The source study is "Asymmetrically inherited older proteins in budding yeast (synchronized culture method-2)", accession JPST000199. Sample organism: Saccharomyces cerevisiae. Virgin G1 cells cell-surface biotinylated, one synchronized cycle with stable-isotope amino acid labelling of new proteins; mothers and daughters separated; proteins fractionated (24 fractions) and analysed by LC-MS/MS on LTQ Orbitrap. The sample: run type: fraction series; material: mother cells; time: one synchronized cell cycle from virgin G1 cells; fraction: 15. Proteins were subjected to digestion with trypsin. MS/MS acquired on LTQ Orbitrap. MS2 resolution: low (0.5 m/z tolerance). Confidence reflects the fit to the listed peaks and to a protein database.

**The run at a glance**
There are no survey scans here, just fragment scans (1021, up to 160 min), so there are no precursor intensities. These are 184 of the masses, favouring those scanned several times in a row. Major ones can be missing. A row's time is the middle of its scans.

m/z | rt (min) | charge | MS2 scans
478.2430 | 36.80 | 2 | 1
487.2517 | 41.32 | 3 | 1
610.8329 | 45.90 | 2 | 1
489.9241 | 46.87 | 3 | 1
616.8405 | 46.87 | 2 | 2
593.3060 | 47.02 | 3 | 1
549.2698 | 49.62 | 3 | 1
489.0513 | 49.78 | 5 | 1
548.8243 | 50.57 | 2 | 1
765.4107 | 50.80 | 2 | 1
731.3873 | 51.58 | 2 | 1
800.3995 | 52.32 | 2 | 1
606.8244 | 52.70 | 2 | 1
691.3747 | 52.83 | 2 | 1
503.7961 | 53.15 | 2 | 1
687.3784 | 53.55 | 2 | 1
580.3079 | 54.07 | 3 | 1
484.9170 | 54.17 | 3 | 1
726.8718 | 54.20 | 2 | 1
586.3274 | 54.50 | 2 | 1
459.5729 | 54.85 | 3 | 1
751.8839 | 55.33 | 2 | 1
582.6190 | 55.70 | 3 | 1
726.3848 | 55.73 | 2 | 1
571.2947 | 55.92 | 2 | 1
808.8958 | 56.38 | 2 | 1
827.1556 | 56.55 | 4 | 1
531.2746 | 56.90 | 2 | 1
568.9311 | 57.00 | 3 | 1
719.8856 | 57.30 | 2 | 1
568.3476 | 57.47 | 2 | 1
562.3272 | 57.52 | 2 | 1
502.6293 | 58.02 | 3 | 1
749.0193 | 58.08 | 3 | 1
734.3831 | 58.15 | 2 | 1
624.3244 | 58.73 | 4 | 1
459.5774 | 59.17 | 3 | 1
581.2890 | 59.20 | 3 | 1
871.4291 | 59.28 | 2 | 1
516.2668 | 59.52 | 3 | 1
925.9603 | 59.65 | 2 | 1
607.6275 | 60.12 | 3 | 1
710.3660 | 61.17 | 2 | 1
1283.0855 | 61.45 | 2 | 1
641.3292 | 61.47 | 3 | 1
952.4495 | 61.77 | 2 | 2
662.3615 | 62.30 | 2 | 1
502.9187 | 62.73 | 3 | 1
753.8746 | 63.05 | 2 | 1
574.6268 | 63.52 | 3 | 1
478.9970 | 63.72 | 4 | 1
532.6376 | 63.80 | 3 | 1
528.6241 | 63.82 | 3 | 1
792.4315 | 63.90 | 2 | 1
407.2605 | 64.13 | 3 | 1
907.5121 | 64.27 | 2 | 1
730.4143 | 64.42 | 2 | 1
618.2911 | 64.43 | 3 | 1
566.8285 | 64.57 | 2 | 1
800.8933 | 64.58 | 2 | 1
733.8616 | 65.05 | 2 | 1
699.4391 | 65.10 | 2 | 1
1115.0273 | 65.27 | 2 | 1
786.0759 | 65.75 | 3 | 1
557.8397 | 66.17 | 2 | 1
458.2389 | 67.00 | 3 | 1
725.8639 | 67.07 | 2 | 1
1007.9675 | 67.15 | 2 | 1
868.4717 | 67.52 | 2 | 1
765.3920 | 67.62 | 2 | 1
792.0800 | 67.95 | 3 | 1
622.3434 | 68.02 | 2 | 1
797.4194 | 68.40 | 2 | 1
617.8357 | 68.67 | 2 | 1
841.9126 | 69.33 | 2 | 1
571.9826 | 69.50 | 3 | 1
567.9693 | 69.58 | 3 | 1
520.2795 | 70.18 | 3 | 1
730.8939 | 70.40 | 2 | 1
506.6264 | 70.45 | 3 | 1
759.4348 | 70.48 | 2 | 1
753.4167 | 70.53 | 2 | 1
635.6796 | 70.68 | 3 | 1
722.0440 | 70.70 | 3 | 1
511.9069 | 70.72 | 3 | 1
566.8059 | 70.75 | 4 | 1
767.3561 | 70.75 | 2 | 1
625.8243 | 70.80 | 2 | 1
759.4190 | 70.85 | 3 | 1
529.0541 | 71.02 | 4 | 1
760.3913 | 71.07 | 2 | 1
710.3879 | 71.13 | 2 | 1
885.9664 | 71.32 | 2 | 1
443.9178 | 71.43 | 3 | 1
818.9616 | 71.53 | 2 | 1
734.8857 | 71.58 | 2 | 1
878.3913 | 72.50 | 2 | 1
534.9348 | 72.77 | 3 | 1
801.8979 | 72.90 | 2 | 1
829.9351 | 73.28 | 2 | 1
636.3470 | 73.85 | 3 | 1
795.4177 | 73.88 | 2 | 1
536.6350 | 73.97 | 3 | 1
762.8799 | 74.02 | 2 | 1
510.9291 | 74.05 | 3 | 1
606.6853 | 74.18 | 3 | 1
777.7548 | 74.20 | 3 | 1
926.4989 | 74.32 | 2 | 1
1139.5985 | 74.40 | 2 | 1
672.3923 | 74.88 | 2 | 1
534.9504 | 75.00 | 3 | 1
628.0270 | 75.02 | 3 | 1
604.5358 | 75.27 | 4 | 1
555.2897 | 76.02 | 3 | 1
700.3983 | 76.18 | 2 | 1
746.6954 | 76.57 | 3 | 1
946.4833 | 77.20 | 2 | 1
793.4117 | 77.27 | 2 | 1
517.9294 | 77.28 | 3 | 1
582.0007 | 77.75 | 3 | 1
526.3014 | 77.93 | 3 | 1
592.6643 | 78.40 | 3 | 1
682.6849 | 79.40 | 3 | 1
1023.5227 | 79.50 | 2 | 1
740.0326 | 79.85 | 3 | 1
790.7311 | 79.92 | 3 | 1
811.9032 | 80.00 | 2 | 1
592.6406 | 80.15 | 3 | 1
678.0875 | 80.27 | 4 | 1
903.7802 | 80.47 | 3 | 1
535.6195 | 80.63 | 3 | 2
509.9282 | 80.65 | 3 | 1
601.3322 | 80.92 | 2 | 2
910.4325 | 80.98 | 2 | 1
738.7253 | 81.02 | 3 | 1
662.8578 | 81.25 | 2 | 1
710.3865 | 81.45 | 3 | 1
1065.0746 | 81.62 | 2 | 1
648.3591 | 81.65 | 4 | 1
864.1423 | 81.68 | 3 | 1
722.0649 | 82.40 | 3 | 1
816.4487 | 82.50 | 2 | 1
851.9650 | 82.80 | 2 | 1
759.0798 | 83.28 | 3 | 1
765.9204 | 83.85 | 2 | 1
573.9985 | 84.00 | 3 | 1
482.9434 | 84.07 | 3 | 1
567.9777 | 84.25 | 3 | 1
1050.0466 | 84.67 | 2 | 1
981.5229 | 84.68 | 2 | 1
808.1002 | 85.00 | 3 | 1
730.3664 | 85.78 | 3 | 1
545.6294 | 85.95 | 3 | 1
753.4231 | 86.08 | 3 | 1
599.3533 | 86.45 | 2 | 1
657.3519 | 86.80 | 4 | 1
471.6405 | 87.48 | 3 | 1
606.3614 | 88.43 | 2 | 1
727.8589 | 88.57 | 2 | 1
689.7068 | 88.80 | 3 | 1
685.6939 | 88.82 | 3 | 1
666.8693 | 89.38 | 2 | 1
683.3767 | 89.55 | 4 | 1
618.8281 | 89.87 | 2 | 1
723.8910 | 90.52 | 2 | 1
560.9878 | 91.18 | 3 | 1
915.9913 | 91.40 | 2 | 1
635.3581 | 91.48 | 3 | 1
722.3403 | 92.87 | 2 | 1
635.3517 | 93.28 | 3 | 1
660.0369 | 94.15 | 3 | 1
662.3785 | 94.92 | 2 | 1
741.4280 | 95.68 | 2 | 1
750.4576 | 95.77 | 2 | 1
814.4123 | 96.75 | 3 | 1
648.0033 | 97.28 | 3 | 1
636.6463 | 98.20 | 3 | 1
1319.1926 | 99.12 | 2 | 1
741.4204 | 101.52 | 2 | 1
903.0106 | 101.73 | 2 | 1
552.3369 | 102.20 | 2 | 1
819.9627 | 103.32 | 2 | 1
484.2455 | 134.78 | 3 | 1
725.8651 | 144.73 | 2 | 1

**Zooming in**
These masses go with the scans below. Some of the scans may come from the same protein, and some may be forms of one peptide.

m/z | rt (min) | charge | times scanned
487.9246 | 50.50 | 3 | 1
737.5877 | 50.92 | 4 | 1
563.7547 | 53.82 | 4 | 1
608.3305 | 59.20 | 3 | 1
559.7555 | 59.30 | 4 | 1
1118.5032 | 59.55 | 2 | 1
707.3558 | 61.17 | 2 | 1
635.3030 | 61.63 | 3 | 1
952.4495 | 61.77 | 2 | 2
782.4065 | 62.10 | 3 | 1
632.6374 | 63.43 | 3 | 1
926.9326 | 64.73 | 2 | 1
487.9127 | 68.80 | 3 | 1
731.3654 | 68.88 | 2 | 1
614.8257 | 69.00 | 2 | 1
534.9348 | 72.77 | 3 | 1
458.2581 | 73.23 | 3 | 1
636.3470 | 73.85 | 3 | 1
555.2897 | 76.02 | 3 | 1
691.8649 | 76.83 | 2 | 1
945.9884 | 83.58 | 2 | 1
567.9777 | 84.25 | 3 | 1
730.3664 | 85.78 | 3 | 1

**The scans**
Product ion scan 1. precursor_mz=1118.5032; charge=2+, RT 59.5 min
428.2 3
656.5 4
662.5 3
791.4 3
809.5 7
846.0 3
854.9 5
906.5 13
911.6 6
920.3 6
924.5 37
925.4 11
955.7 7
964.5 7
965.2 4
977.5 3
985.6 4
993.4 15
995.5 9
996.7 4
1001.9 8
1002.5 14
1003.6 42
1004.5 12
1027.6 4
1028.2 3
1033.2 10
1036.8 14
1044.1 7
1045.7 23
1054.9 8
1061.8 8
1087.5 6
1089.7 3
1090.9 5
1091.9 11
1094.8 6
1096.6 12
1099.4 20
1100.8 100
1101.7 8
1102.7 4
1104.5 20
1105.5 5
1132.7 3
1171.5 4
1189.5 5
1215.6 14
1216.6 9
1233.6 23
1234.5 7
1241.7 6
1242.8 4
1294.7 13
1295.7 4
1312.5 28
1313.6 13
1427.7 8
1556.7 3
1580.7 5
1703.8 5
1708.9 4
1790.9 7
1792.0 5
ID: GGGHHSFEDAHTPMLQMYSK[Label:13C(6)]
Match confidence: 0.99
Next best: none close
Protein: Fatty acid synthase subunit beta (FAS1, P07149)
Annotation:
m/z 1003.6: y8
m/z 924.5: b9
m/z 1312.5: b13-H2O or y11
m/z 1233.6: b12
m/z 1104.5: y9 or a11
m/z 1215.6: b12-H2O
m/z 1294.7: y11-H2O
m/z 906.5: b9-H2O or y7
m/z 1004.5: y8 iso1
m/z 925.4: b9 iso1
m/z 1033.2: y17²⁺
m/z 1216.6: b12-H2O iso1
m/z 995.5: b10
m/z 1427.7: y12
m/z 1061.8: y18²⁺
m/z 1790.9: y15
m/z 809.5: b8
m/z 1234.5: b12 iso1
m/z 964.5: y16²⁺
m/z 1241.7: y10
m/z 1792.0: y15 iso1
m/z 1703.8: y14
m/z 985.6: y8-H2O
m/z 1242.8: y10 iso1
m/z 996.7: b10 iso1
m/z 977.5: b10-H2O
m/z 791.4: b8-H2O
m/z 1132.7: b11
m/z 428.2: b5-H2O

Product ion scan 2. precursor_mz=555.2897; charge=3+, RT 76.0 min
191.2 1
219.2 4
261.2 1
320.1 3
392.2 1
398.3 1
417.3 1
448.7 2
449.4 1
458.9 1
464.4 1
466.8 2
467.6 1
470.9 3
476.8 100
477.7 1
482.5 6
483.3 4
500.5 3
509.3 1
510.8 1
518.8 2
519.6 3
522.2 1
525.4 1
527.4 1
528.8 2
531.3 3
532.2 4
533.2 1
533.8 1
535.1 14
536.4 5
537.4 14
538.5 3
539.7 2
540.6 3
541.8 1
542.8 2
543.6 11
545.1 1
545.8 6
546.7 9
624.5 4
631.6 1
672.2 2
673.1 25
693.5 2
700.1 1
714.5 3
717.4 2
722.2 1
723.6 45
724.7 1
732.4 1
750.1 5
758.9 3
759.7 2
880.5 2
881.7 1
ID: FATPWEVTTNLHNK[Label:13C(6)]
Match confidence: 0.99
Next best: none close
Protein: Protein PSP1 (PSP1, P50896)
Annotation:
m/z 476.8: y12-H2O³⁺
m/z 723.6: y12²⁺
m/z 673.1: y11²⁺
m/z 624.5: y10²⁺
m/z 219.2: b2
m/z 758.9: y13²⁺
m/z 531.3: y9²⁺
m/z 320.1: b3

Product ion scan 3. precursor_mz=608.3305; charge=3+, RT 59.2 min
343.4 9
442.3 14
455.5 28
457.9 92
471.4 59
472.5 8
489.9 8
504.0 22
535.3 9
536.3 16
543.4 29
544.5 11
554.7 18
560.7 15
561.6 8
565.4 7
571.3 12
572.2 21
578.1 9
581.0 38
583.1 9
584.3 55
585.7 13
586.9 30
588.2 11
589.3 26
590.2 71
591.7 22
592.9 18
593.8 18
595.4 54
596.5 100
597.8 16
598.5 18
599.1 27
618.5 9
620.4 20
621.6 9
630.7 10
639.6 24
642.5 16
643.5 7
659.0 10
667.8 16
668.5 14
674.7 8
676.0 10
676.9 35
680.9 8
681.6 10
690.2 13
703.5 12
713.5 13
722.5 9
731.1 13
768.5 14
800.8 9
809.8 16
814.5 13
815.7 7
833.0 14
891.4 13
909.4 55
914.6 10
ID: SAEPHVNSSPNLIPVQK[Label:13C(6)]
Match confidence: 0.99
Next best: none close
Protein: RNA-binding protein VTS1 (VTS1, Q08831)
Annotation:
m/z 457.9: y8²⁺
m/z 590.2: y5
m/z 909.4: b9
m/z 455.5: b9²⁺
m/z 504.0: b10²⁺
m/z 560.7: b11²⁺
m/z 768.5: y14²⁺
m/z 833.0: y15²⁺
m/z 703.5: y6
m/z 914.6: y8
m/z 722.5: b14²⁺

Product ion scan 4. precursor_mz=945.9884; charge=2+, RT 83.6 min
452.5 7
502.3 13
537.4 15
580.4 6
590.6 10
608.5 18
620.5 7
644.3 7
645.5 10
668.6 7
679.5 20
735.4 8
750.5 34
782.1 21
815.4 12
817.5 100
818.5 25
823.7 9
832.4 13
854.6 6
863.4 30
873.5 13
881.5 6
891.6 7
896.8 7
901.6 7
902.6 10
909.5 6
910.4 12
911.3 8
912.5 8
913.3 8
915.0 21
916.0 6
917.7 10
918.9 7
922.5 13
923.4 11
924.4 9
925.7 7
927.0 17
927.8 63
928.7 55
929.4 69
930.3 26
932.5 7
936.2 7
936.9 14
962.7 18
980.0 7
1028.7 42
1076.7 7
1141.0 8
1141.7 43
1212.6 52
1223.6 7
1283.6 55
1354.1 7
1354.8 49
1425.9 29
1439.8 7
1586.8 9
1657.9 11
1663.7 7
ID: VQTHAAAALVNFSEFASK
Match confidence: 0.99
Next best: none close
Protein: Importin subunit beta-3 (PSE1, P32337)
Annotation:
m/z 929.4: y8
m/z 1283.6: y12
m/z 1212.6: y11
m/z 1354.8: y13
m/z 1141.7: y10
m/z 1028.7: y9
m/z 750.5: b8
m/z 1425.9: y14
m/z 930.3: y8 iso1
m/z 782.1: y15²⁺
m/z 679.5: b7
m/z 608.5: b6
m/z 962.7: b10
m/z 537.4: b5
m/z 936.9: precursor-H2O²⁺
m/z 832.4: y16²⁺
m/z 815.4: y7
m/z 1657.9: b16
m/z 823.7: y16-H2O²⁺
m/z 668.6: y6
m/z 1076.7: b11
m/z 1223.6: b12
m/z 452.5: y4
m/z 896.8: y17²⁺
m/z 1439.8: b14
m/z 580.4: a6

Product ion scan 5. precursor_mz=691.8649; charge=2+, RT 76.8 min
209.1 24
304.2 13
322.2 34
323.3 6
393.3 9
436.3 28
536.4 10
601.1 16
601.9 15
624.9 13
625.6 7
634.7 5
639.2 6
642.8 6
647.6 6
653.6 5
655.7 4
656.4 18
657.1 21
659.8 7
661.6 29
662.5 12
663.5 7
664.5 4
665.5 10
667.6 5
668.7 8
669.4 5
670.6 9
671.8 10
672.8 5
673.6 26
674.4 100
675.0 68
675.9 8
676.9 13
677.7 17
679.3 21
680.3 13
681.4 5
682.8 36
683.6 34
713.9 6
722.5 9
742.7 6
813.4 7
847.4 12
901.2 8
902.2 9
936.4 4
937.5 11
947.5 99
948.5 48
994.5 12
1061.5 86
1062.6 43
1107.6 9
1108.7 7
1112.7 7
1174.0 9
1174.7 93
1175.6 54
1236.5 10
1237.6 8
ID: AHLNPQWFLEK
Match confidence: 0.99
Next best: none close
Protein: Large ribosomal subunit protein uL15m (MRPL10, P36520)
Annotation:
m/z 947.5: y7
m/z 1174.7: y9
m/z 1061.5: y8
m/z 1175.6: y9 iso1
m/z 948.5: y7 iso1
m/z 1062.6: y8 iso1
m/z 682.8: precursor-H2O²⁺
m/z 322.2: b3
m/z 436.3: b4
m/z 209.1: b2
m/z 656.4: y10²⁺
m/z 304.2: b3-H2O
m/z 994.5: b8
m/z 847.4: b7
m/z 536.4: y4
m/z 1236.5: b10
m/z 722.5: y5
m/z 1107.6: b9
m/z 1237.6: b10 iso1
m/z 1108.7: b9 iso1

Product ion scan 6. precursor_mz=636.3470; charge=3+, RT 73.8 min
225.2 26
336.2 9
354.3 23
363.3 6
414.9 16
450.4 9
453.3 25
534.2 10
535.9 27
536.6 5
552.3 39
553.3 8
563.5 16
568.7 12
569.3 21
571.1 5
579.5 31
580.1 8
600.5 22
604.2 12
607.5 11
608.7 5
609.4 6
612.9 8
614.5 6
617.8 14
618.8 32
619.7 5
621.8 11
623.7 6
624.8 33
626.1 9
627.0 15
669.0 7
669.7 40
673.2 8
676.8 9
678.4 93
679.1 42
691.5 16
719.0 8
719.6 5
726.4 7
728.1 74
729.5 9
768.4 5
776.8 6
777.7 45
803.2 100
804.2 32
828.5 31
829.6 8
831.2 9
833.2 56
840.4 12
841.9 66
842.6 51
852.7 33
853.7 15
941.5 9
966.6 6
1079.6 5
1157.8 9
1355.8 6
ID: SHEVVPTPLIHQISGMR[Label:13C(6)]
Match confidence: 0.90
Next best: none close
Protein: Serine/threonine-protein kinase RIO2 (RIO2, P40160)
Annotation:
m/z 678.4: y12²⁺
m/z 728.1: y13²⁺
m/z 841.9: y15²⁺
m/z 833.2: y15-H2O²⁺
m/z 777.7: y14²⁺
m/z 669.7: b12²⁺ or y12-H2O²⁺
m/z 552.3: b5
m/z 579.5: y10²⁺
m/z 225.2: b2
m/z 453.3: b4
m/z 354.3: b3 or y9³⁺
m/z 569.3: y5
m/z 607.5: y16³⁺
m/z 336.2: b3-H2O
m/z 1157.8: y10
m/z 553.3: b5 iso1
m/z 719.0: y13-H2O²⁺
m/z 726.4: b13²⁺
m/z 1355.8: y12
m/z 768.4: y14-H2O²⁺

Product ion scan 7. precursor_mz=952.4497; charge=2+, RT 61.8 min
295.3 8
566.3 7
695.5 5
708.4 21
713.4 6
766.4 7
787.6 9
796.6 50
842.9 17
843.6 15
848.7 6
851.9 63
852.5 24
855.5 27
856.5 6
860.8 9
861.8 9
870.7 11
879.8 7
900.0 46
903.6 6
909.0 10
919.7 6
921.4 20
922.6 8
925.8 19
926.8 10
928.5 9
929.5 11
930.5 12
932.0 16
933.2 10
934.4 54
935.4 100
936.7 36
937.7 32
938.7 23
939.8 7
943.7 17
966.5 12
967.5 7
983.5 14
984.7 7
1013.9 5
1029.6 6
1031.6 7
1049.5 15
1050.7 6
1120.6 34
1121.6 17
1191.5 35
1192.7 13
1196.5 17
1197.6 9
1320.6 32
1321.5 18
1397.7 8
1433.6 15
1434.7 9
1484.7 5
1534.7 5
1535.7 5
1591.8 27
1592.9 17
ID: SPQGTIEAHQFSNSSWK
Match confidence: 0.99
Next best: none close
Protein: Protein DOA1 (DOA1, P36037)
Annotation:
m/z 796.6: y14²⁺
m/z 900.0: y16-H2O²⁺
m/z 1191.5: y10
m/z 1120.6: y9
m/z 1320.6: y11
m/z 1591.8: y14
m/z 855.5: y7
m/z 708.4: y6
m/z 921.4: b9
m/z 1321.5: y11 iso1
m/z 943.7: precursor-H2O²⁺
m/z 1592.9: y14 iso1
m/z 1196.5: b11
m/z 1121.6: y9 iso1
m/z 1049.5: b10
m/z 1433.6: y12
m/z 983.5: y8
m/z 1192.7: y10 iso1
m/z 966.5: y8-NH3
m/z 909.0: y16²⁺
m/z 1434.7: y12 iso1
m/z 1197.6: b11 iso1
m/z 787.6: y14-H2O²⁺
m/z 295.3: b3-H2O
m/z 1397.7: b13
m/z 1031.6: b10-H2O
m/z 566.3: b6-H2O
m/z 766.4: b8-H2O
m/z 967.5: y8-NH3 iso1
m/z 984.7: y8 iso1
m/z 903.6: b9-H2O
m/z 856.5: y7 iso1
m/z 713.4: b7
m/z 1050.7: b10 iso1
m/z 1535.7: y13 iso1
m/z 695.5: b7-H2O
m/z 1534.7: y13
m/z 1484.7: b14

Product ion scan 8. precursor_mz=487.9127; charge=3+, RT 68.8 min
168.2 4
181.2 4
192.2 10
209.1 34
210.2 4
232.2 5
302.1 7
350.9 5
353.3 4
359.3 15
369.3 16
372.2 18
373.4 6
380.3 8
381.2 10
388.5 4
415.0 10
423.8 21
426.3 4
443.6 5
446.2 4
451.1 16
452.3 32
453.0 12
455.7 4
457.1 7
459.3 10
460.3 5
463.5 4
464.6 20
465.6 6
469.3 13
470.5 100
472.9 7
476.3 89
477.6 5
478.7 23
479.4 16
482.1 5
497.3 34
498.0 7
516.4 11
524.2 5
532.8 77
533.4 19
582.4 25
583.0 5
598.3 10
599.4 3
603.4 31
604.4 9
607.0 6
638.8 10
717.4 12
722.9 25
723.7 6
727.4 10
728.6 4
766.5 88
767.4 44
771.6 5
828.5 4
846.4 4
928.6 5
ID: QGIVAFENSFHGR
Match confidence: 0.99
Next best: none close
Protein: Acetylornithine aminotransferase, mitochondrial (ARG8, P18544)
Annotation:
m/z 532.8: y9²⁺
m/z 497.3: y8²⁺
m/z 452.3: b5-NH3
m/z 603.4: y5
m/z 582.4: y10²⁺
m/z 423.8: y7²⁺
m/z 369.3: y3
m/z 359.3: y6²⁺
m/z 469.3: b5
m/z 717.4: y6
m/z 516.4: y4
m/z 638.8: y11²⁺
m/z 727.4: b7-H2O
m/z 381.2: b4-NH3
m/z 604.4: y5 iso1
m/z 380.3: b4-H2O
m/z 232.2: y2
m/z 928.6: b9-H2O
m/z 846.4: y7
m/z 728.6: b7-H2O iso1
m/z 168.2: b2-H2O

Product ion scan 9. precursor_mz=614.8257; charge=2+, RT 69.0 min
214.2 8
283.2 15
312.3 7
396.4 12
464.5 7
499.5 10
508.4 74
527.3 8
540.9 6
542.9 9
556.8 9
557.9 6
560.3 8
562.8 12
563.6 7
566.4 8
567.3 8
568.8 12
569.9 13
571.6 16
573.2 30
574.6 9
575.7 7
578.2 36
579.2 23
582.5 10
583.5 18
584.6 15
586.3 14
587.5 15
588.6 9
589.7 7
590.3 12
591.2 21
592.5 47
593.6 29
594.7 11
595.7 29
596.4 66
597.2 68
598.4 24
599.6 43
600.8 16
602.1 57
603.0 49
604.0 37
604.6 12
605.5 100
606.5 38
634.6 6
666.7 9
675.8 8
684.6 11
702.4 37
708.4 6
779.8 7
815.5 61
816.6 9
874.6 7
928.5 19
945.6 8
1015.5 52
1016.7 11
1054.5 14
ID: NVSILENFHR
Match confidence: 0.99
Next best: none close
Protein: 3',5'-cyclic-nucleotide phosphodiesterase 2 (PDE2, P06776)
Annotation:
m/z 605.5: precursor-H2O²⁺
m/z 508.4: y8²⁺
m/z 815.5: y6
m/z 1015.5: y8
m/z 702.4: y5
m/z 573.2: y4
m/z 928.5: y7
m/z 283.2: b3-H2O
m/z 1054.5: b9
m/z 396.4: b4-H2O
m/z 1016.7: y8 iso1
m/z 816.6: y6 iso1
m/z 527.3: b5
m/z 214.2: b2
m/z 312.3: y2

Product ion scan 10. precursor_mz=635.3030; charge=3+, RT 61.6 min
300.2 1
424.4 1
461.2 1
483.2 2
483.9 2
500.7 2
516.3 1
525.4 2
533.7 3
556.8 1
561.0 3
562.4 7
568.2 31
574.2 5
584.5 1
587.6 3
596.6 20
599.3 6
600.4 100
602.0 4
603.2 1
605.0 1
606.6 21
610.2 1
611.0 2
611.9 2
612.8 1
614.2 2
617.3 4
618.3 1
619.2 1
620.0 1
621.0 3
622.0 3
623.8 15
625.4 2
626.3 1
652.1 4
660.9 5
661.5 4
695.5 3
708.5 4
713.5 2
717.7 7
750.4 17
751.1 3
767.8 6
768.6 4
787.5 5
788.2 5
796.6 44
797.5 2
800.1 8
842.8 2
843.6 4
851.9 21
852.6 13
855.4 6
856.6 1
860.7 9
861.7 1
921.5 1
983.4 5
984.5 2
Same neutral mass as scan 7, at another charge and at about the same time. Shared peaks include scan 7's b7, y7, y8 and y14²⁺.
ID: SPQGTIEAHQFSNSSWK
Match confidence: 0.99
Next best: none close
Protein: Protein DOA1 (DOA1, P36037)
Annotation:
m/z 600.4: y16-H2O³⁺
m/z 796.6: y14²⁺
m/z 568.2: y15-H2O³⁺
m/z 851.9: y15-NH3²⁺ or y15-H2O²⁺
m/z 606.6: y16³⁺
m/z 596.6: y10²⁺
m/z 860.7: y15²⁺
m/z 855.4: y7
m/z 767.8: y13²⁺
m/z 983.4: y8
m/z 660.9: y11²⁺
m/z 561.0: y9²⁺
m/z 713.5: b7
m/z 984.5: y8 iso1
m/z 856.6: y7 iso1

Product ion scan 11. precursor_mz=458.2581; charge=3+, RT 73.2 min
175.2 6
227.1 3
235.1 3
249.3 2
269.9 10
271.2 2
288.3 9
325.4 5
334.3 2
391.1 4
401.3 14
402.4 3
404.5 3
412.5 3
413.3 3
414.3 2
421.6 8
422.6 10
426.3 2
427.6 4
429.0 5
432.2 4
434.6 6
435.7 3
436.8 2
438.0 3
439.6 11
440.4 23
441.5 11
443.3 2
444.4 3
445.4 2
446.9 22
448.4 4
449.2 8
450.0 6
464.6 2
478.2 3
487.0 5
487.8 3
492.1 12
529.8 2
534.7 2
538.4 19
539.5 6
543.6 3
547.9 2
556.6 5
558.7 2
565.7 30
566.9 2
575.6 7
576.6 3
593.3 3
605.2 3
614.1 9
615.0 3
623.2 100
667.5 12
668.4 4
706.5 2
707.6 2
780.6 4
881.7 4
ID: KDFTTIEHLLR
Match confidence: 0.99
Next best: none close
Protein: Succinate dehydrogenase assembly factor 1, mitochondrial (SDH6, Q3E785)
Annotation:
m/z 623.2: y10²⁺
m/z 565.7: y9²⁺
m/z 538.4: y4
m/z 401.3: y3
m/z 492.1: y8²⁺
m/z 667.5: y5
m/z 269.9: y4²⁺
m/z 288.3: y2
m/z 175.2: y1
m/z 539.5: y4 iso1
m/z 487.0: b8²⁺
m/z 668.4: y5 iso1
m/z 881.7: y7
m/z 780.6: y6
m/z 593.3: b5
m/z 227.1: b2-NH3
m/z 402.4: y3 iso1
m/z 334.3: y5²⁺
m/z 706.5: b6

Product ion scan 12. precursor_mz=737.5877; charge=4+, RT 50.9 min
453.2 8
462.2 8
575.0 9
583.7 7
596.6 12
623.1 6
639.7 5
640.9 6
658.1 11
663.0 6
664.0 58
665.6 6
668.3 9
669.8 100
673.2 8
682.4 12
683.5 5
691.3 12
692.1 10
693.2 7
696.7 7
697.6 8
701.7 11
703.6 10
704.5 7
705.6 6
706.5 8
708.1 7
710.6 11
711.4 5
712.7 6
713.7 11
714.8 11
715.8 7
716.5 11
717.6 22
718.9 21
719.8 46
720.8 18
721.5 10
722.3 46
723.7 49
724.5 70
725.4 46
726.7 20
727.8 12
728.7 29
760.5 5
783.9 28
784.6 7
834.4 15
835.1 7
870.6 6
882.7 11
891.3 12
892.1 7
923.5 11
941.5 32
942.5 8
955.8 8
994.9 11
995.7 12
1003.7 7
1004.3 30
ID: SPNMHTATTPGANTSSNSPPLHMSSDSSK[Label:13C(6)]
Match confidence: 0.90
Next best: none close
Protein: Heme-responsive zinc finger transcription factor HAP1 (HAP1, P0CE41)
Annotation:
m/z 669.8: y20³⁺
m/z 722.3: b7-NH3
m/z 941.5: b9
m/z 1004.3: y20²⁺
m/z 783.9: y15²⁺
m/z 834.4: y16²⁺
m/z 691.3: b14²⁺
m/z 891.3: y17²⁺
m/z 682.4: b14-H2O²⁺
m/z 923.5: b9-H2O
m/z 703.6: y21³⁺
m/z 668.3: b6
m/z 942.5: b9 iso1
m/z 640.9: b13²⁺

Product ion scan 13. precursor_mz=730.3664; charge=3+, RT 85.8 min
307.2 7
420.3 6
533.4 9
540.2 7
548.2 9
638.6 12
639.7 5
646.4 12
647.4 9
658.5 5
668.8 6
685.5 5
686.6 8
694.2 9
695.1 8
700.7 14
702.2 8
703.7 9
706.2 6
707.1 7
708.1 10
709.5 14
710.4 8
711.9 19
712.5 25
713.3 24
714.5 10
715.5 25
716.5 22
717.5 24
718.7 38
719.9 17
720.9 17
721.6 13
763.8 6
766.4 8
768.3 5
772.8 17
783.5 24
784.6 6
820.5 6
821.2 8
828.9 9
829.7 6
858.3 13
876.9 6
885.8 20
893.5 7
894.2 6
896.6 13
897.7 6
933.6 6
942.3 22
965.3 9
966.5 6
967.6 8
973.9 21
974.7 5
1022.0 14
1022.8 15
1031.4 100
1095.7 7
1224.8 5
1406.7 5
ID: KDC[Carbamidomethyl]AYQAQEQAIHLLLC[Carbamidomethyl]K
Match confidence: 0.99
Next best: none close
Protein: Protein SSD1 (SSD1, P24276)
Annotation:
m/z 1031.4: y17²⁺
m/z 712.5: y12²⁺
m/z 783.5: y6
m/z 942.3: b16²⁺
m/z 973.9: y16²⁺
m/z 885.8: b15²⁺
m/z 772.8: b13²⁺
m/z 1022.0: b17²⁺ or y17-H2O²⁺
m/z 896.6: y7
m/z 858.3: y14²⁺
m/z 646.4: y5
m/z 703.7: b12²⁺ or y12-H2O²⁺
m/z 548.2: b9²⁺ or y9²⁺
m/z 533.4: y4
m/z 828.9: b14²⁺
m/z 967.6: y8
m/z 766.4: b6 or y6-NH3
m/z 307.2: y2
m/z 1095.7: y9
m/z 893.5: y15²⁺
m/z 897.7: y7 iso1
m/z 420.3: y3
m/z 784.6: y6 iso1
m/z 1406.7: b12
m/z 1224.8: y10

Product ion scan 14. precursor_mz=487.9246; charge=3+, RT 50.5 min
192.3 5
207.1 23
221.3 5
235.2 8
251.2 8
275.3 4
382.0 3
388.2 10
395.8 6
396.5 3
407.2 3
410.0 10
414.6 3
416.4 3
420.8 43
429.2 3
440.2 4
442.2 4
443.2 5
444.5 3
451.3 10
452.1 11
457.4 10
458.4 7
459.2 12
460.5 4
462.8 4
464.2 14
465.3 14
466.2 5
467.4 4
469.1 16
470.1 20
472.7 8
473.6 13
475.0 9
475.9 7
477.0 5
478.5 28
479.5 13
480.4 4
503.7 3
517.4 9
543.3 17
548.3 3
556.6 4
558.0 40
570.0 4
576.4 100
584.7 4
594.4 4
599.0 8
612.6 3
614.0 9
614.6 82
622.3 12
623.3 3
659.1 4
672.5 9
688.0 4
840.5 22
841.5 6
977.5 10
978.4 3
ID: SFIHHPANEYLK[Label:13C(6)]
Match confidence: 0.99
Next best: none close
Protein: Transcriptional activator HAA1 (HAA1, Q12753)
Annotation:
m/z 614.6: y10²⁺
m/z 420.8: y7²⁺
m/z 558.0: y9²⁺
m/z 207.1: a2
m/z 840.5: y7
m/z 622.3: b5
m/z 459.2: y11³⁺
m/z 410.0: y10³⁺
m/z 977.5: y8
m/z 672.5: y5
m/z 517.4: b9²⁺
m/z 599.0: b10²⁺
m/z 235.2: b2
m/z 395.8: b7²⁺
m/z 841.5: y7 iso1
m/z 594.4: a5
m/z 688.0: y11²⁺
m/z 623.3: b5 iso1
m/z 978.4: y8 iso1
m/z 429.2: y3

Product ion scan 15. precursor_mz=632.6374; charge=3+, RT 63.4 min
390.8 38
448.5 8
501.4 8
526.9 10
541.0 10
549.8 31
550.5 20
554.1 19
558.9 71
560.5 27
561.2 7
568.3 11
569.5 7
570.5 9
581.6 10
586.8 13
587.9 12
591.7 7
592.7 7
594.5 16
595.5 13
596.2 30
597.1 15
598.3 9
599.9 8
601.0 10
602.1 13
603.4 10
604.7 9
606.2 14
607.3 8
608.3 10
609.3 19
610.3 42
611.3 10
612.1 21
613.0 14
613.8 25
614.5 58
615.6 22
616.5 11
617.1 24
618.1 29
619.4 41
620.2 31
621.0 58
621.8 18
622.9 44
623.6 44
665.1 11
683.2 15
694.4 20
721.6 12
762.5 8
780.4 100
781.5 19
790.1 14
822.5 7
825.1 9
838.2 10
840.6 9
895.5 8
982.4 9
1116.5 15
ID: DTTHIKFASDPGC[Carbamidomethyl]AFTK
Match confidence: 0.99
Next best: none close
Protein: Peroxiredoxin AHP1 (AHP1, P38013)
Annotation:
m/z 780.4: y7
m/z 558.9: b10²⁺
m/z 390.8: y7²⁺
m/z 549.8: b10-H2O²⁺
m/z 609.3: y5-NH3
m/z 781.5: y7 iso1
m/z 594.5: y16³⁺
m/z 1116.5: b10
m/z 683.2: y6
m/z 790.1: y14²⁺
m/z 721.6: y13²⁺
m/z 568.3: b5
m/z 665.1: y12²⁺
m/z 608.3: y5-H2O
m/z 601.0: y11²⁺
m/z 840.6: y15²⁺
m/z 982.4: y9
m/z 825.1: b15²⁺
m/z 895.5: y8
m/z 591.7: y11-H2O²⁺

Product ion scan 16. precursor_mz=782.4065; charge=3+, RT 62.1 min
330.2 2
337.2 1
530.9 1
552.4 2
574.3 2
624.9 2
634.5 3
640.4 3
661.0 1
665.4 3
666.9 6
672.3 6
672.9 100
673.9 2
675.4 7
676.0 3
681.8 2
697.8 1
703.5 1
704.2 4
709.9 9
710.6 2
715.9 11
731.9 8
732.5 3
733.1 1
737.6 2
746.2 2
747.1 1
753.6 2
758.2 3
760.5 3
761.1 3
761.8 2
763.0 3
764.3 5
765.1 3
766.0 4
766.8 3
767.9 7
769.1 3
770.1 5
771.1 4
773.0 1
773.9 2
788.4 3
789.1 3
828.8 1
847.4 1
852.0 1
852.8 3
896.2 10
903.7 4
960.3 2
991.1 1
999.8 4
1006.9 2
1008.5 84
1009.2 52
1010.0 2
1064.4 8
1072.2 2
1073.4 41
ID: SIEPQSQIITTSSNHSNALSPK[Label:13C(6)]
Match confidence: 0.99
Next best: none close
Protein: Mediator of replication checkpoint protein 1 (MRC1, P25588)
Annotation:
m/z 672.9: y19³⁺
m/z 1008.5: y19²⁺
m/z 1073.4: y20²⁺
m/z 715.9: y20³⁺
m/z 896.2: y17²⁺
m/z 709.9: y20-H2O³⁺
m/z 1064.4: y20-H2O²⁺ or y20-NH3²⁺
m/z 731.9: y14²⁺
m/z 675.4: y13²⁺
m/z 788.4: y15²⁺
m/z 330.2: b3

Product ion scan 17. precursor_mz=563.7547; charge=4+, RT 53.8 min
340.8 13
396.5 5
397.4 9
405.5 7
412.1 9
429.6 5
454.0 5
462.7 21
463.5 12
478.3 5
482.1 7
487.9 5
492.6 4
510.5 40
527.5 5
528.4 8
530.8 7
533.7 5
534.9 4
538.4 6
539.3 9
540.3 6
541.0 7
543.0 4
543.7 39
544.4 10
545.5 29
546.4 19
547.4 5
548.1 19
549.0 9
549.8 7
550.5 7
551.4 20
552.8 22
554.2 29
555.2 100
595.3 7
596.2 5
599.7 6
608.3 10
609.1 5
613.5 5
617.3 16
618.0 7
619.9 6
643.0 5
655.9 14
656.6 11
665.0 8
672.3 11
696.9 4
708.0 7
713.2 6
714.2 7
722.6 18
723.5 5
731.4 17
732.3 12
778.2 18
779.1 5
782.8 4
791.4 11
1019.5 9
ID: no reliable match

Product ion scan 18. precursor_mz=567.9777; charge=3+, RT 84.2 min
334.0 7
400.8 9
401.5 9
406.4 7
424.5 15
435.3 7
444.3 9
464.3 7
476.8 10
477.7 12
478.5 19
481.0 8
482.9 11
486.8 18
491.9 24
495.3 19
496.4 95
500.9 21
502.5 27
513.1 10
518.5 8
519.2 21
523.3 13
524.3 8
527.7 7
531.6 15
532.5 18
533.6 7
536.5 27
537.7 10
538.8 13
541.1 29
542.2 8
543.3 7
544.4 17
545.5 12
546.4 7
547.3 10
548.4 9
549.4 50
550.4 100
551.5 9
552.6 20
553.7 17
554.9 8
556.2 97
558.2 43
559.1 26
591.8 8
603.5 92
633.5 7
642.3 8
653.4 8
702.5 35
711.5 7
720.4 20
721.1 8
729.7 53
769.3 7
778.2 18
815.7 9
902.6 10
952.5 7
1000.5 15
ID: FPTTSHESLVTTLLR
Match confidence: 0.99
Next best: none close
Protein: Mediator of RNA polymerase II transcription subunit 8 (MED8, P38304)
Annotation:
m/z 550.4: b10²⁺
m/z 603.5: y5
m/z 729.7: y13²⁺
m/z 702.5: y6
m/z 502.5: y4
m/z 519.2: y14³⁺
m/z 500.9: b9²⁺
m/z 778.2: y14²⁺
m/z 1000.5: b9
m/z 902.6: y8
m/z 400.8: b7²⁺
m/z 401.5: y3
m/z 815.7: y7
m/z 444.3: b8²⁺
m/z 653.4: b6-H2O
m/z 435.3: b8-H2O²⁺

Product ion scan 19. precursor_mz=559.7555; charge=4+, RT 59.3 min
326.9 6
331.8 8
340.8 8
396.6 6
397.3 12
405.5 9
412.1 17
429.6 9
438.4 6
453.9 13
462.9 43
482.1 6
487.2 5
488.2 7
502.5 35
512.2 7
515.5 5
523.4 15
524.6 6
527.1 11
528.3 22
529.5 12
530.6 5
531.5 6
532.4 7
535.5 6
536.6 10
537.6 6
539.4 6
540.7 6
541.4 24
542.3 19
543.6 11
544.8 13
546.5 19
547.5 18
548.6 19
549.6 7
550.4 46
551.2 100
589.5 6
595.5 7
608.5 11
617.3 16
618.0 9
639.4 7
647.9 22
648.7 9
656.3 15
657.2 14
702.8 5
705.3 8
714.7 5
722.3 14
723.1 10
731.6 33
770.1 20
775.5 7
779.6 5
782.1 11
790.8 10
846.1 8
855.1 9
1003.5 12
ID: GGGHHSFEDAHTPMLQMYSK[Label:13C(6)]
Match confidence: 0.50
Next best: none close
Protein: Fatty acid synthase subunit beta (FAS1, P07149), if the peptide is right
Annotation:
m/z 462.9: b9²⁺
m/z 502.5: y8²⁺
m/z 731.6: b14²⁺
m/z 412.1: b12³⁺
m/z 617.3: b12²⁺
m/z 722.3: b14-H2O²⁺
m/z 453.9: y7²⁺ or b9-H2O²⁺
m/z 1003.5: y8
m/z 405.5: b8²⁺
m/z 340.8: b7²⁺
m/z 775.5: y6

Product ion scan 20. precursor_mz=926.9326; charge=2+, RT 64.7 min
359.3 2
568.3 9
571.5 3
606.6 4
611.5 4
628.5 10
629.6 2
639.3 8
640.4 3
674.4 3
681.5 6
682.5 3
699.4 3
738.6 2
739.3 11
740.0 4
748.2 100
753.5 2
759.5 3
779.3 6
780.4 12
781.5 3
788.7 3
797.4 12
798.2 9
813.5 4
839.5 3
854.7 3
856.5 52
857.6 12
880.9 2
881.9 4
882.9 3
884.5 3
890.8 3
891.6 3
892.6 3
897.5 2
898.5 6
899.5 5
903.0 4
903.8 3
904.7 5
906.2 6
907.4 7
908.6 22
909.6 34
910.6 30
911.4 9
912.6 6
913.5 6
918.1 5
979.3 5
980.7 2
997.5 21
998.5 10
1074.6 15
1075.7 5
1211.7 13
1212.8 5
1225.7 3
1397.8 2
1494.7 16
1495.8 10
ID: MQVPGEHFAPMGPNGQR
Match confidence: 0.99
Next best: none close
Protein: SED5-binding protein 3 (SFB3, P38810)
Annotation:
m/z 748.2: y14²⁺
m/z 856.5: y8
m/z 908.6: b8-H2O
m/z 997.5: b9
m/z 1494.7: y14
m/z 1074.6: y10
m/z 1211.7: y11
m/z 857.6: y8 iso1
m/z 797.4: y15²⁺
m/z 1495.8: y14 iso1
m/z 998.5: b9 iso1
m/z 628.5: y6
m/z 898.5: a8
m/z 1075.7: y10 iso1
m/z 918.1: precursor-H2O²⁺
m/z 1212.8: y11 iso1
m/z 606.6: y11²⁺
m/z 759.5: y7
m/z 1225.7: b11
m/z 699.4: y13²⁺
m/z 839.5: y8-NH3
m/z 1397.8: y13
m/z 359.3: b3
m/z 629.6: y6 iso1

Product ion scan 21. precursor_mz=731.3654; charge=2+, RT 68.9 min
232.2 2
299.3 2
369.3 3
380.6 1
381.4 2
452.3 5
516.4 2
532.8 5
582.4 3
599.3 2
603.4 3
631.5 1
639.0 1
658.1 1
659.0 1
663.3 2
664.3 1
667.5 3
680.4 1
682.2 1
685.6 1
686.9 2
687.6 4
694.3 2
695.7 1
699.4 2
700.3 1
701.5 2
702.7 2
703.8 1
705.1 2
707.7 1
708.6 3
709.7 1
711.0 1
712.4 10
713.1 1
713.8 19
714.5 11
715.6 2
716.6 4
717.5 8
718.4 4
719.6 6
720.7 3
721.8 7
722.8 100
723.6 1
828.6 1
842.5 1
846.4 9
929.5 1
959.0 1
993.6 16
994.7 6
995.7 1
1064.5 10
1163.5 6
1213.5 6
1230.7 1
Same neutral mass as scan 8, in a different charge state and at about the same time. The peaks in common include that scan's y3, y4, y5, y7, y9²⁺ and y10²⁺.
ID: QGIVAFENSFHGR
Match confidence: 0.99
Next best: none close
Protein: Acetylornithine aminotransferase, mitochondrial (ARG8, P18544)
Annotation:
m/z 722.8: precursor-H2O²⁺
m/z 993.6: y8
m/z 1064.5: y9
m/z 846.4: y7
m/z 1163.5: y10
m/z 994.7: y8 iso1
m/z 1213.5: b11-NH3
m/z 452.3: b5-NH3
m/z 532.8: y9²⁺
m/z 369.3: y3
m/z 603.4: y5
m/z 582.4: y10²⁺
m/z 667.5: y12²⁺
m/z 516.4: y4

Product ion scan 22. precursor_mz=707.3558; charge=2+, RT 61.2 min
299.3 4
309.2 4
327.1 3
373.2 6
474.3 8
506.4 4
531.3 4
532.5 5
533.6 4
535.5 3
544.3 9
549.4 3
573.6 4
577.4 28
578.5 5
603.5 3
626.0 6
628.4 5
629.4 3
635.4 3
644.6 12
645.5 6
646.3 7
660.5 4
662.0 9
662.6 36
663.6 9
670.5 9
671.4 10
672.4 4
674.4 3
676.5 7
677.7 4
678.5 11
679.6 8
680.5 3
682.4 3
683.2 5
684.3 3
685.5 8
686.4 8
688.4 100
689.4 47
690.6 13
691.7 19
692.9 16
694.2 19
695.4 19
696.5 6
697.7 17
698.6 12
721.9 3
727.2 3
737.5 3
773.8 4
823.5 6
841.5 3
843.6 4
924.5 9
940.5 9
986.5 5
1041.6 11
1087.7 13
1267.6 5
ID: YYYTLHVTPEK
Match confidence: 0.99
Next best: none close
Protein: S-adenosylmethionine decarboxylase proenzyme (SPE2, P21182)
Annotation:
m/z 1087.7: y9
m/z 1041.6: b8
m/z 544.3: y9²⁺
m/z 940.5: b7
m/z 924.5: y8
m/z 474.3: y4
m/z 686.4: b5-H2O
m/z 373.2: y3
m/z 823.5: y7
m/z 1267.6: b10
m/z 309.2: b2-H2O
m/z 299.3: a2
m/z 841.5: b6
m/z 327.1: b2

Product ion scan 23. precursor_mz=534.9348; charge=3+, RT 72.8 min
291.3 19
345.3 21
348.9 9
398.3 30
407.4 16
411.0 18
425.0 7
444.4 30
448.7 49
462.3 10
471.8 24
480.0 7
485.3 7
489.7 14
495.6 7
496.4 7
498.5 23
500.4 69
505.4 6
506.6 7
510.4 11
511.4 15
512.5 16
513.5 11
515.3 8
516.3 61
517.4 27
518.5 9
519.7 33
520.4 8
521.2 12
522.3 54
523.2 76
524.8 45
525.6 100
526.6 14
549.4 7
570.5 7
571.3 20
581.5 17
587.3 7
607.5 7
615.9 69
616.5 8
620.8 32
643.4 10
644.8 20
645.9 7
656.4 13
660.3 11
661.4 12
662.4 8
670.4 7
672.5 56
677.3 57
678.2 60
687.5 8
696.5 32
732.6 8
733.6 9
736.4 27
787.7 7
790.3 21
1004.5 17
ID: QMIC[Carbamidomethyl]AGFVDHVAVR
Match confidence: 0.99
Next best: none close
Protein: Probable ATP-dependent RNA helicase DHR1 (ECM16, Q04217)
Annotation:
m/z 615.9: y11²⁺
m/z 500.4: y9²⁺
m/z 516.3: b4-NH3
m/z 672.5: y12²⁺
m/z 448.7: y12³⁺
m/z 696.5: y6
m/z 444.4: y4
m/z 398.3: y7²⁺
m/z 517.4: b4-NH3 iso1
m/z 471.8: y8²⁺
m/z 345.3: y3
m/z 571.3: b10-H2O²⁺
m/z 291.3: y5²⁺
m/z 581.5: y5
m/z 1004.5: b9-H2O
m/z 656.4: b12-H2O²⁺
m/z 661.4: b6
m/z 348.9: y6²⁺
m/z 515.3: b4-H2O
m/z 587.3: b5-NH3
m/z 505.4: a4

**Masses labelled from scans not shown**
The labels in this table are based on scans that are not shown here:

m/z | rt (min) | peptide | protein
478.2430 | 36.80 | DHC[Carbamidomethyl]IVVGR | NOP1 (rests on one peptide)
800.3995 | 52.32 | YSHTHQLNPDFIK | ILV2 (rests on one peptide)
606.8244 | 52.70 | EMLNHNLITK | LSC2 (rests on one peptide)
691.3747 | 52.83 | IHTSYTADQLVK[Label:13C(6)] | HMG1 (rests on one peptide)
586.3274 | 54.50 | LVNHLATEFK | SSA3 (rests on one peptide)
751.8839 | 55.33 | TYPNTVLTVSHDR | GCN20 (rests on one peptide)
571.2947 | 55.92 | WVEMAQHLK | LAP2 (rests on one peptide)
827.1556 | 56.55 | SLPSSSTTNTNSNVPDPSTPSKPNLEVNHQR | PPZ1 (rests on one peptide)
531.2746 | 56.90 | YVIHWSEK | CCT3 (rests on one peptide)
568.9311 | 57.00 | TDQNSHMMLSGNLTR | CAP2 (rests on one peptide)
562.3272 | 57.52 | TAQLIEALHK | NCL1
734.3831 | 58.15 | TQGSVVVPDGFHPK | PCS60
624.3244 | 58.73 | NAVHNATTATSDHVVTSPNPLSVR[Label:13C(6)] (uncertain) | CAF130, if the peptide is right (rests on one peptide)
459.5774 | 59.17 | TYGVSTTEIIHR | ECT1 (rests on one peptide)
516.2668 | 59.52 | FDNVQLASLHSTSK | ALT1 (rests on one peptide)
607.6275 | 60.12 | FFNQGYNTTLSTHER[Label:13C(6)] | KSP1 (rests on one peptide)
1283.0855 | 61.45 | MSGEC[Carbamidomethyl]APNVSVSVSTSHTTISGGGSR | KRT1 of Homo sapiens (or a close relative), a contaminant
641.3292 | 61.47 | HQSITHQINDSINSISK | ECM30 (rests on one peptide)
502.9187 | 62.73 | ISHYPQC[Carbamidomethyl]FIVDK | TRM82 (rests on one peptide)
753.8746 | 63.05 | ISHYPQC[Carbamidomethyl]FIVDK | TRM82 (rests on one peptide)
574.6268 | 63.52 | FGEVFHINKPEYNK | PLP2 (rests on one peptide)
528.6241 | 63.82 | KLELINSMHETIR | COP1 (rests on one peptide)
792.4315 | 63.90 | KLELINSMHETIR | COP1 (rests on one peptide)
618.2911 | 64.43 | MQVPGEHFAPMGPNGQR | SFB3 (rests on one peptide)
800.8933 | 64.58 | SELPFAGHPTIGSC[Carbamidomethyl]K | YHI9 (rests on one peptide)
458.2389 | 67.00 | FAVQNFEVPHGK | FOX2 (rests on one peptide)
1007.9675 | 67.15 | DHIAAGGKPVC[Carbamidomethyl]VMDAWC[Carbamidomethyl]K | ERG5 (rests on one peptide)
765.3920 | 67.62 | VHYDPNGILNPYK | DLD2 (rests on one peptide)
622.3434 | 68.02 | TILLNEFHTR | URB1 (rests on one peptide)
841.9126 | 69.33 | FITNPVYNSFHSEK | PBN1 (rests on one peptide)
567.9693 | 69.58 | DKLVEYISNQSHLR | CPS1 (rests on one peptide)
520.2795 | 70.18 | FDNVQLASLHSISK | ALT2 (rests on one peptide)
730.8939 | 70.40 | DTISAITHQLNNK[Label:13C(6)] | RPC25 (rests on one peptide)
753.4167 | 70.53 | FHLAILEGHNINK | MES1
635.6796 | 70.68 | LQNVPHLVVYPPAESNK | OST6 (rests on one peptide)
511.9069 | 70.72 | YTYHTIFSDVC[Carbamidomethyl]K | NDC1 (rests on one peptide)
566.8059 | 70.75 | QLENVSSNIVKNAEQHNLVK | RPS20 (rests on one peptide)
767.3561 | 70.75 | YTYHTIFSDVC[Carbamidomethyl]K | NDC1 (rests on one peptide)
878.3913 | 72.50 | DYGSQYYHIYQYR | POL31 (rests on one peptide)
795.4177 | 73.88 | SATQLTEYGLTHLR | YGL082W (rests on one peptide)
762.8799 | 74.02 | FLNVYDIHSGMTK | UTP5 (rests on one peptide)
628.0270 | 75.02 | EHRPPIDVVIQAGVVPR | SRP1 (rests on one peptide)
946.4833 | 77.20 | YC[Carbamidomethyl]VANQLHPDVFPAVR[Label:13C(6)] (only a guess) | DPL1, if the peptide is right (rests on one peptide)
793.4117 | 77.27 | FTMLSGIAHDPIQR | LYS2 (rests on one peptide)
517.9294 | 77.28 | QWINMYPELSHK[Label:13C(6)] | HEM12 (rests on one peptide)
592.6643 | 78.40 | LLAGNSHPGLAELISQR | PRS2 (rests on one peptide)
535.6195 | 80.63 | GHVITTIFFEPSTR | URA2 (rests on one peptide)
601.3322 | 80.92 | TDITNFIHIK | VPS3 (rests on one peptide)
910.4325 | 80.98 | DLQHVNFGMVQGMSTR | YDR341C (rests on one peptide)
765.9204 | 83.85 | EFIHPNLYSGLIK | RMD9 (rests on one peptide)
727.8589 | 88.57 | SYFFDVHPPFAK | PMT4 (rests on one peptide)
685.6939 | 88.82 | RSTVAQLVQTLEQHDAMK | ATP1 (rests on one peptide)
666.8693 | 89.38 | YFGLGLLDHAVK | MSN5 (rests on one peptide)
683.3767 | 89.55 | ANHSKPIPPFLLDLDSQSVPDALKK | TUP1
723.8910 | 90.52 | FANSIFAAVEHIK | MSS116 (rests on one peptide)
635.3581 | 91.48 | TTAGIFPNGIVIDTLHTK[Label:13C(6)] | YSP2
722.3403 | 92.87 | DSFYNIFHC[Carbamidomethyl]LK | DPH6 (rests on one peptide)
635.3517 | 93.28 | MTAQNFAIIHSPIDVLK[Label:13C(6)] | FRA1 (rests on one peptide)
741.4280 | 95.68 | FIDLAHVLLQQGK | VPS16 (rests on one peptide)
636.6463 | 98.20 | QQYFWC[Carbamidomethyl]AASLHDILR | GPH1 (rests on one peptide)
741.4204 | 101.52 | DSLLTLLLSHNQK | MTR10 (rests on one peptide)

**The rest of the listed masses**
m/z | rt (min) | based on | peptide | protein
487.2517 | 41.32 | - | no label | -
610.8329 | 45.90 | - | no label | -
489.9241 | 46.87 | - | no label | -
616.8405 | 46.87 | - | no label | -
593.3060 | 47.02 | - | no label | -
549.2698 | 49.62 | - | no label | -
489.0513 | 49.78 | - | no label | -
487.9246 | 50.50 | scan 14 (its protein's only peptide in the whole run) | SFIHHPANEYLK[Label:13C(6)] | HAA1 (rests on one peptide)
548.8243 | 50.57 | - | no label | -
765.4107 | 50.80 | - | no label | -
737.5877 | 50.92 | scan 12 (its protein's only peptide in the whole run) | SPNMHTATTPGANTSSNSPPLHMSSDSSK[Label:13C(6)] | HAP1 (rests on one peptide)
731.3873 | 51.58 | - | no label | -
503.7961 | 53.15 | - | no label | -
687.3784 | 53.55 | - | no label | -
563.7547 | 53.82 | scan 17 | no label | -
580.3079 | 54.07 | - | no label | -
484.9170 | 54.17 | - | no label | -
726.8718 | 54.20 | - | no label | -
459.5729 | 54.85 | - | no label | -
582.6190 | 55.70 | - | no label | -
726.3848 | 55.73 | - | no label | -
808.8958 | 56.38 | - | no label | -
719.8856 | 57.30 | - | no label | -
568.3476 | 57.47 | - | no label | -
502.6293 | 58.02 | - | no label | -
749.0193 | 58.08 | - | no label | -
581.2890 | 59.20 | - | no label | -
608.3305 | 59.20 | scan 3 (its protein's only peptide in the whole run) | SAEPHVNSSPNLIPVQK[Label:13C(6)] | VTS1 (rests on one peptide)
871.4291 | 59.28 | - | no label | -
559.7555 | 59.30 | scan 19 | GGGHHSFEDAHTPMLQMYSK[Label:13C(6)] (uncertain) | FAS1, if the peptide is right
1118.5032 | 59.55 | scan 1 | GGGHHSFEDAHTPMLQMYSK[Label:13C(6)] | FAS1
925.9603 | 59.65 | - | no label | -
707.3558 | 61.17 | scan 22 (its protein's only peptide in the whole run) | YYYTLHVTPEK | SPE2 (rests on one peptide)
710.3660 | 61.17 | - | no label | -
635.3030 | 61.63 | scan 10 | SPQGTIEAHQFSNSSWK | DOA1
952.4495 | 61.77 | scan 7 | SPQGTIEAHQFSNSSWK | DOA1
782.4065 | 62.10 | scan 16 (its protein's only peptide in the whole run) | SIEPQSQIITTSSNHSNALSPK[Label:13C(6)] | MRC1 (rests on one peptide)
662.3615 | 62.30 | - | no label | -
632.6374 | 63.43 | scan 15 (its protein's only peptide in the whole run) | DTTHIKFASDPGC[Carbamidomethyl]AFTK | AHP1 (rests on one peptide)
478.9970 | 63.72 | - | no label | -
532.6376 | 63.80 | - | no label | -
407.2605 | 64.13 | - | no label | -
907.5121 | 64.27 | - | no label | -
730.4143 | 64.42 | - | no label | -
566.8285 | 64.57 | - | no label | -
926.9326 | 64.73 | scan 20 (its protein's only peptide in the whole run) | MQVPGEHFAPMGPNGQR | SFB3 (rests on one peptide)
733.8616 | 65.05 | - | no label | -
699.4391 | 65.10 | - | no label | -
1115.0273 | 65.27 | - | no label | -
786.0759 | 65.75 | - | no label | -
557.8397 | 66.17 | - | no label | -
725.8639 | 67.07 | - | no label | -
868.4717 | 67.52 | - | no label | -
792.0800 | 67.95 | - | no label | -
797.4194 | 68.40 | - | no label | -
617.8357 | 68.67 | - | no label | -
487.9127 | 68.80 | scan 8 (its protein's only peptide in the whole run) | QGIVAFENSFHGR | ARG8 (rests on one peptide)
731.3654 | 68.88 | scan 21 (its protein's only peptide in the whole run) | QGIVAFENSFHGR | ARG8 (rests on one peptide)
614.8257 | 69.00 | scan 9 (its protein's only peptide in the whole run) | NVSILENFHR | PDE2 (rests on one peptide)
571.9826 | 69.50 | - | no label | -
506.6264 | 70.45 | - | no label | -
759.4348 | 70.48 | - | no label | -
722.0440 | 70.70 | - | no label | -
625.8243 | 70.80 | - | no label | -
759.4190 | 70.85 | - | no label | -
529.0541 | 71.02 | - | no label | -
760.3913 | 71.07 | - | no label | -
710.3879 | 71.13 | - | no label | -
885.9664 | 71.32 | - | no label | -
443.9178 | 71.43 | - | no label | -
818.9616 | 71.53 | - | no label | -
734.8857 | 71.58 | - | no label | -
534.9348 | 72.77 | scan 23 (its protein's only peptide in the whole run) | QMIC[Carbamidomethyl]AGFVDHVAVR | ECM16 (rests on one peptide)
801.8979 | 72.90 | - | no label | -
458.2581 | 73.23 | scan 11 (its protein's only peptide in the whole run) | KDFTTIEHLLR | SDH6 (rests on one peptide)
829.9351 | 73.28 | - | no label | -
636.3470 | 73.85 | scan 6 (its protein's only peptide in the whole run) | SHEVVPTPLIHQISGMR[Label:13C(6)] | RIO2 (rests on one peptide)
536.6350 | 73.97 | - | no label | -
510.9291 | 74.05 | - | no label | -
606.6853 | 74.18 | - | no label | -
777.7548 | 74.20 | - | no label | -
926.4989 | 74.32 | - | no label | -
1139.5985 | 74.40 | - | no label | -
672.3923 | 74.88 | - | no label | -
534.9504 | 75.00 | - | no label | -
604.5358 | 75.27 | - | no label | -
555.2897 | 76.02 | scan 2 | FATPWEVTTNLHNK[Label:13C(6)] | PSP1
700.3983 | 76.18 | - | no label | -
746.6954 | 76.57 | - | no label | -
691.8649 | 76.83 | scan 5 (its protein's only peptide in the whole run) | AHLNPQWFLEK | MRPL10 (rests on one peptide)
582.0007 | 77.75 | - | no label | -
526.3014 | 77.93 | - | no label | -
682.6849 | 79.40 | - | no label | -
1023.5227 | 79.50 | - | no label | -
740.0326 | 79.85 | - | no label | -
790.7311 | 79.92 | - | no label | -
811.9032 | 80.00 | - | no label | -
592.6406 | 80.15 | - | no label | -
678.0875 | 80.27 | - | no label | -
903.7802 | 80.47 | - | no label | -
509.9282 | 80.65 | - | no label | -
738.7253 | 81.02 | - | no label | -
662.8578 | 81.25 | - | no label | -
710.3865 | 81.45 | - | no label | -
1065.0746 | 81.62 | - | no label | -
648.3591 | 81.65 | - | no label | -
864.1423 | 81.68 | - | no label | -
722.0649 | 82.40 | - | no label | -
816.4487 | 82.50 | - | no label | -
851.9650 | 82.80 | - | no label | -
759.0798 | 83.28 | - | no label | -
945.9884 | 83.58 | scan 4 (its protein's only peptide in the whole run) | VQTHAAAALVNFSEFASK | PSE1 (rests on one peptide)
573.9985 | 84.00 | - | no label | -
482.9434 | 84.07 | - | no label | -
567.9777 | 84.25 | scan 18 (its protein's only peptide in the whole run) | FPTTSHESLVTTLLR | MED8 (rests on one peptide)
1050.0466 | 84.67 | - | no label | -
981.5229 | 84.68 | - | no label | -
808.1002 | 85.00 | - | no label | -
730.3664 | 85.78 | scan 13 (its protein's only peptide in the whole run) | KDC[Carbamidomethyl]AYQAQEQAIHLLLC[Carbamidomethyl]K | SSD1 (rests on one peptide)
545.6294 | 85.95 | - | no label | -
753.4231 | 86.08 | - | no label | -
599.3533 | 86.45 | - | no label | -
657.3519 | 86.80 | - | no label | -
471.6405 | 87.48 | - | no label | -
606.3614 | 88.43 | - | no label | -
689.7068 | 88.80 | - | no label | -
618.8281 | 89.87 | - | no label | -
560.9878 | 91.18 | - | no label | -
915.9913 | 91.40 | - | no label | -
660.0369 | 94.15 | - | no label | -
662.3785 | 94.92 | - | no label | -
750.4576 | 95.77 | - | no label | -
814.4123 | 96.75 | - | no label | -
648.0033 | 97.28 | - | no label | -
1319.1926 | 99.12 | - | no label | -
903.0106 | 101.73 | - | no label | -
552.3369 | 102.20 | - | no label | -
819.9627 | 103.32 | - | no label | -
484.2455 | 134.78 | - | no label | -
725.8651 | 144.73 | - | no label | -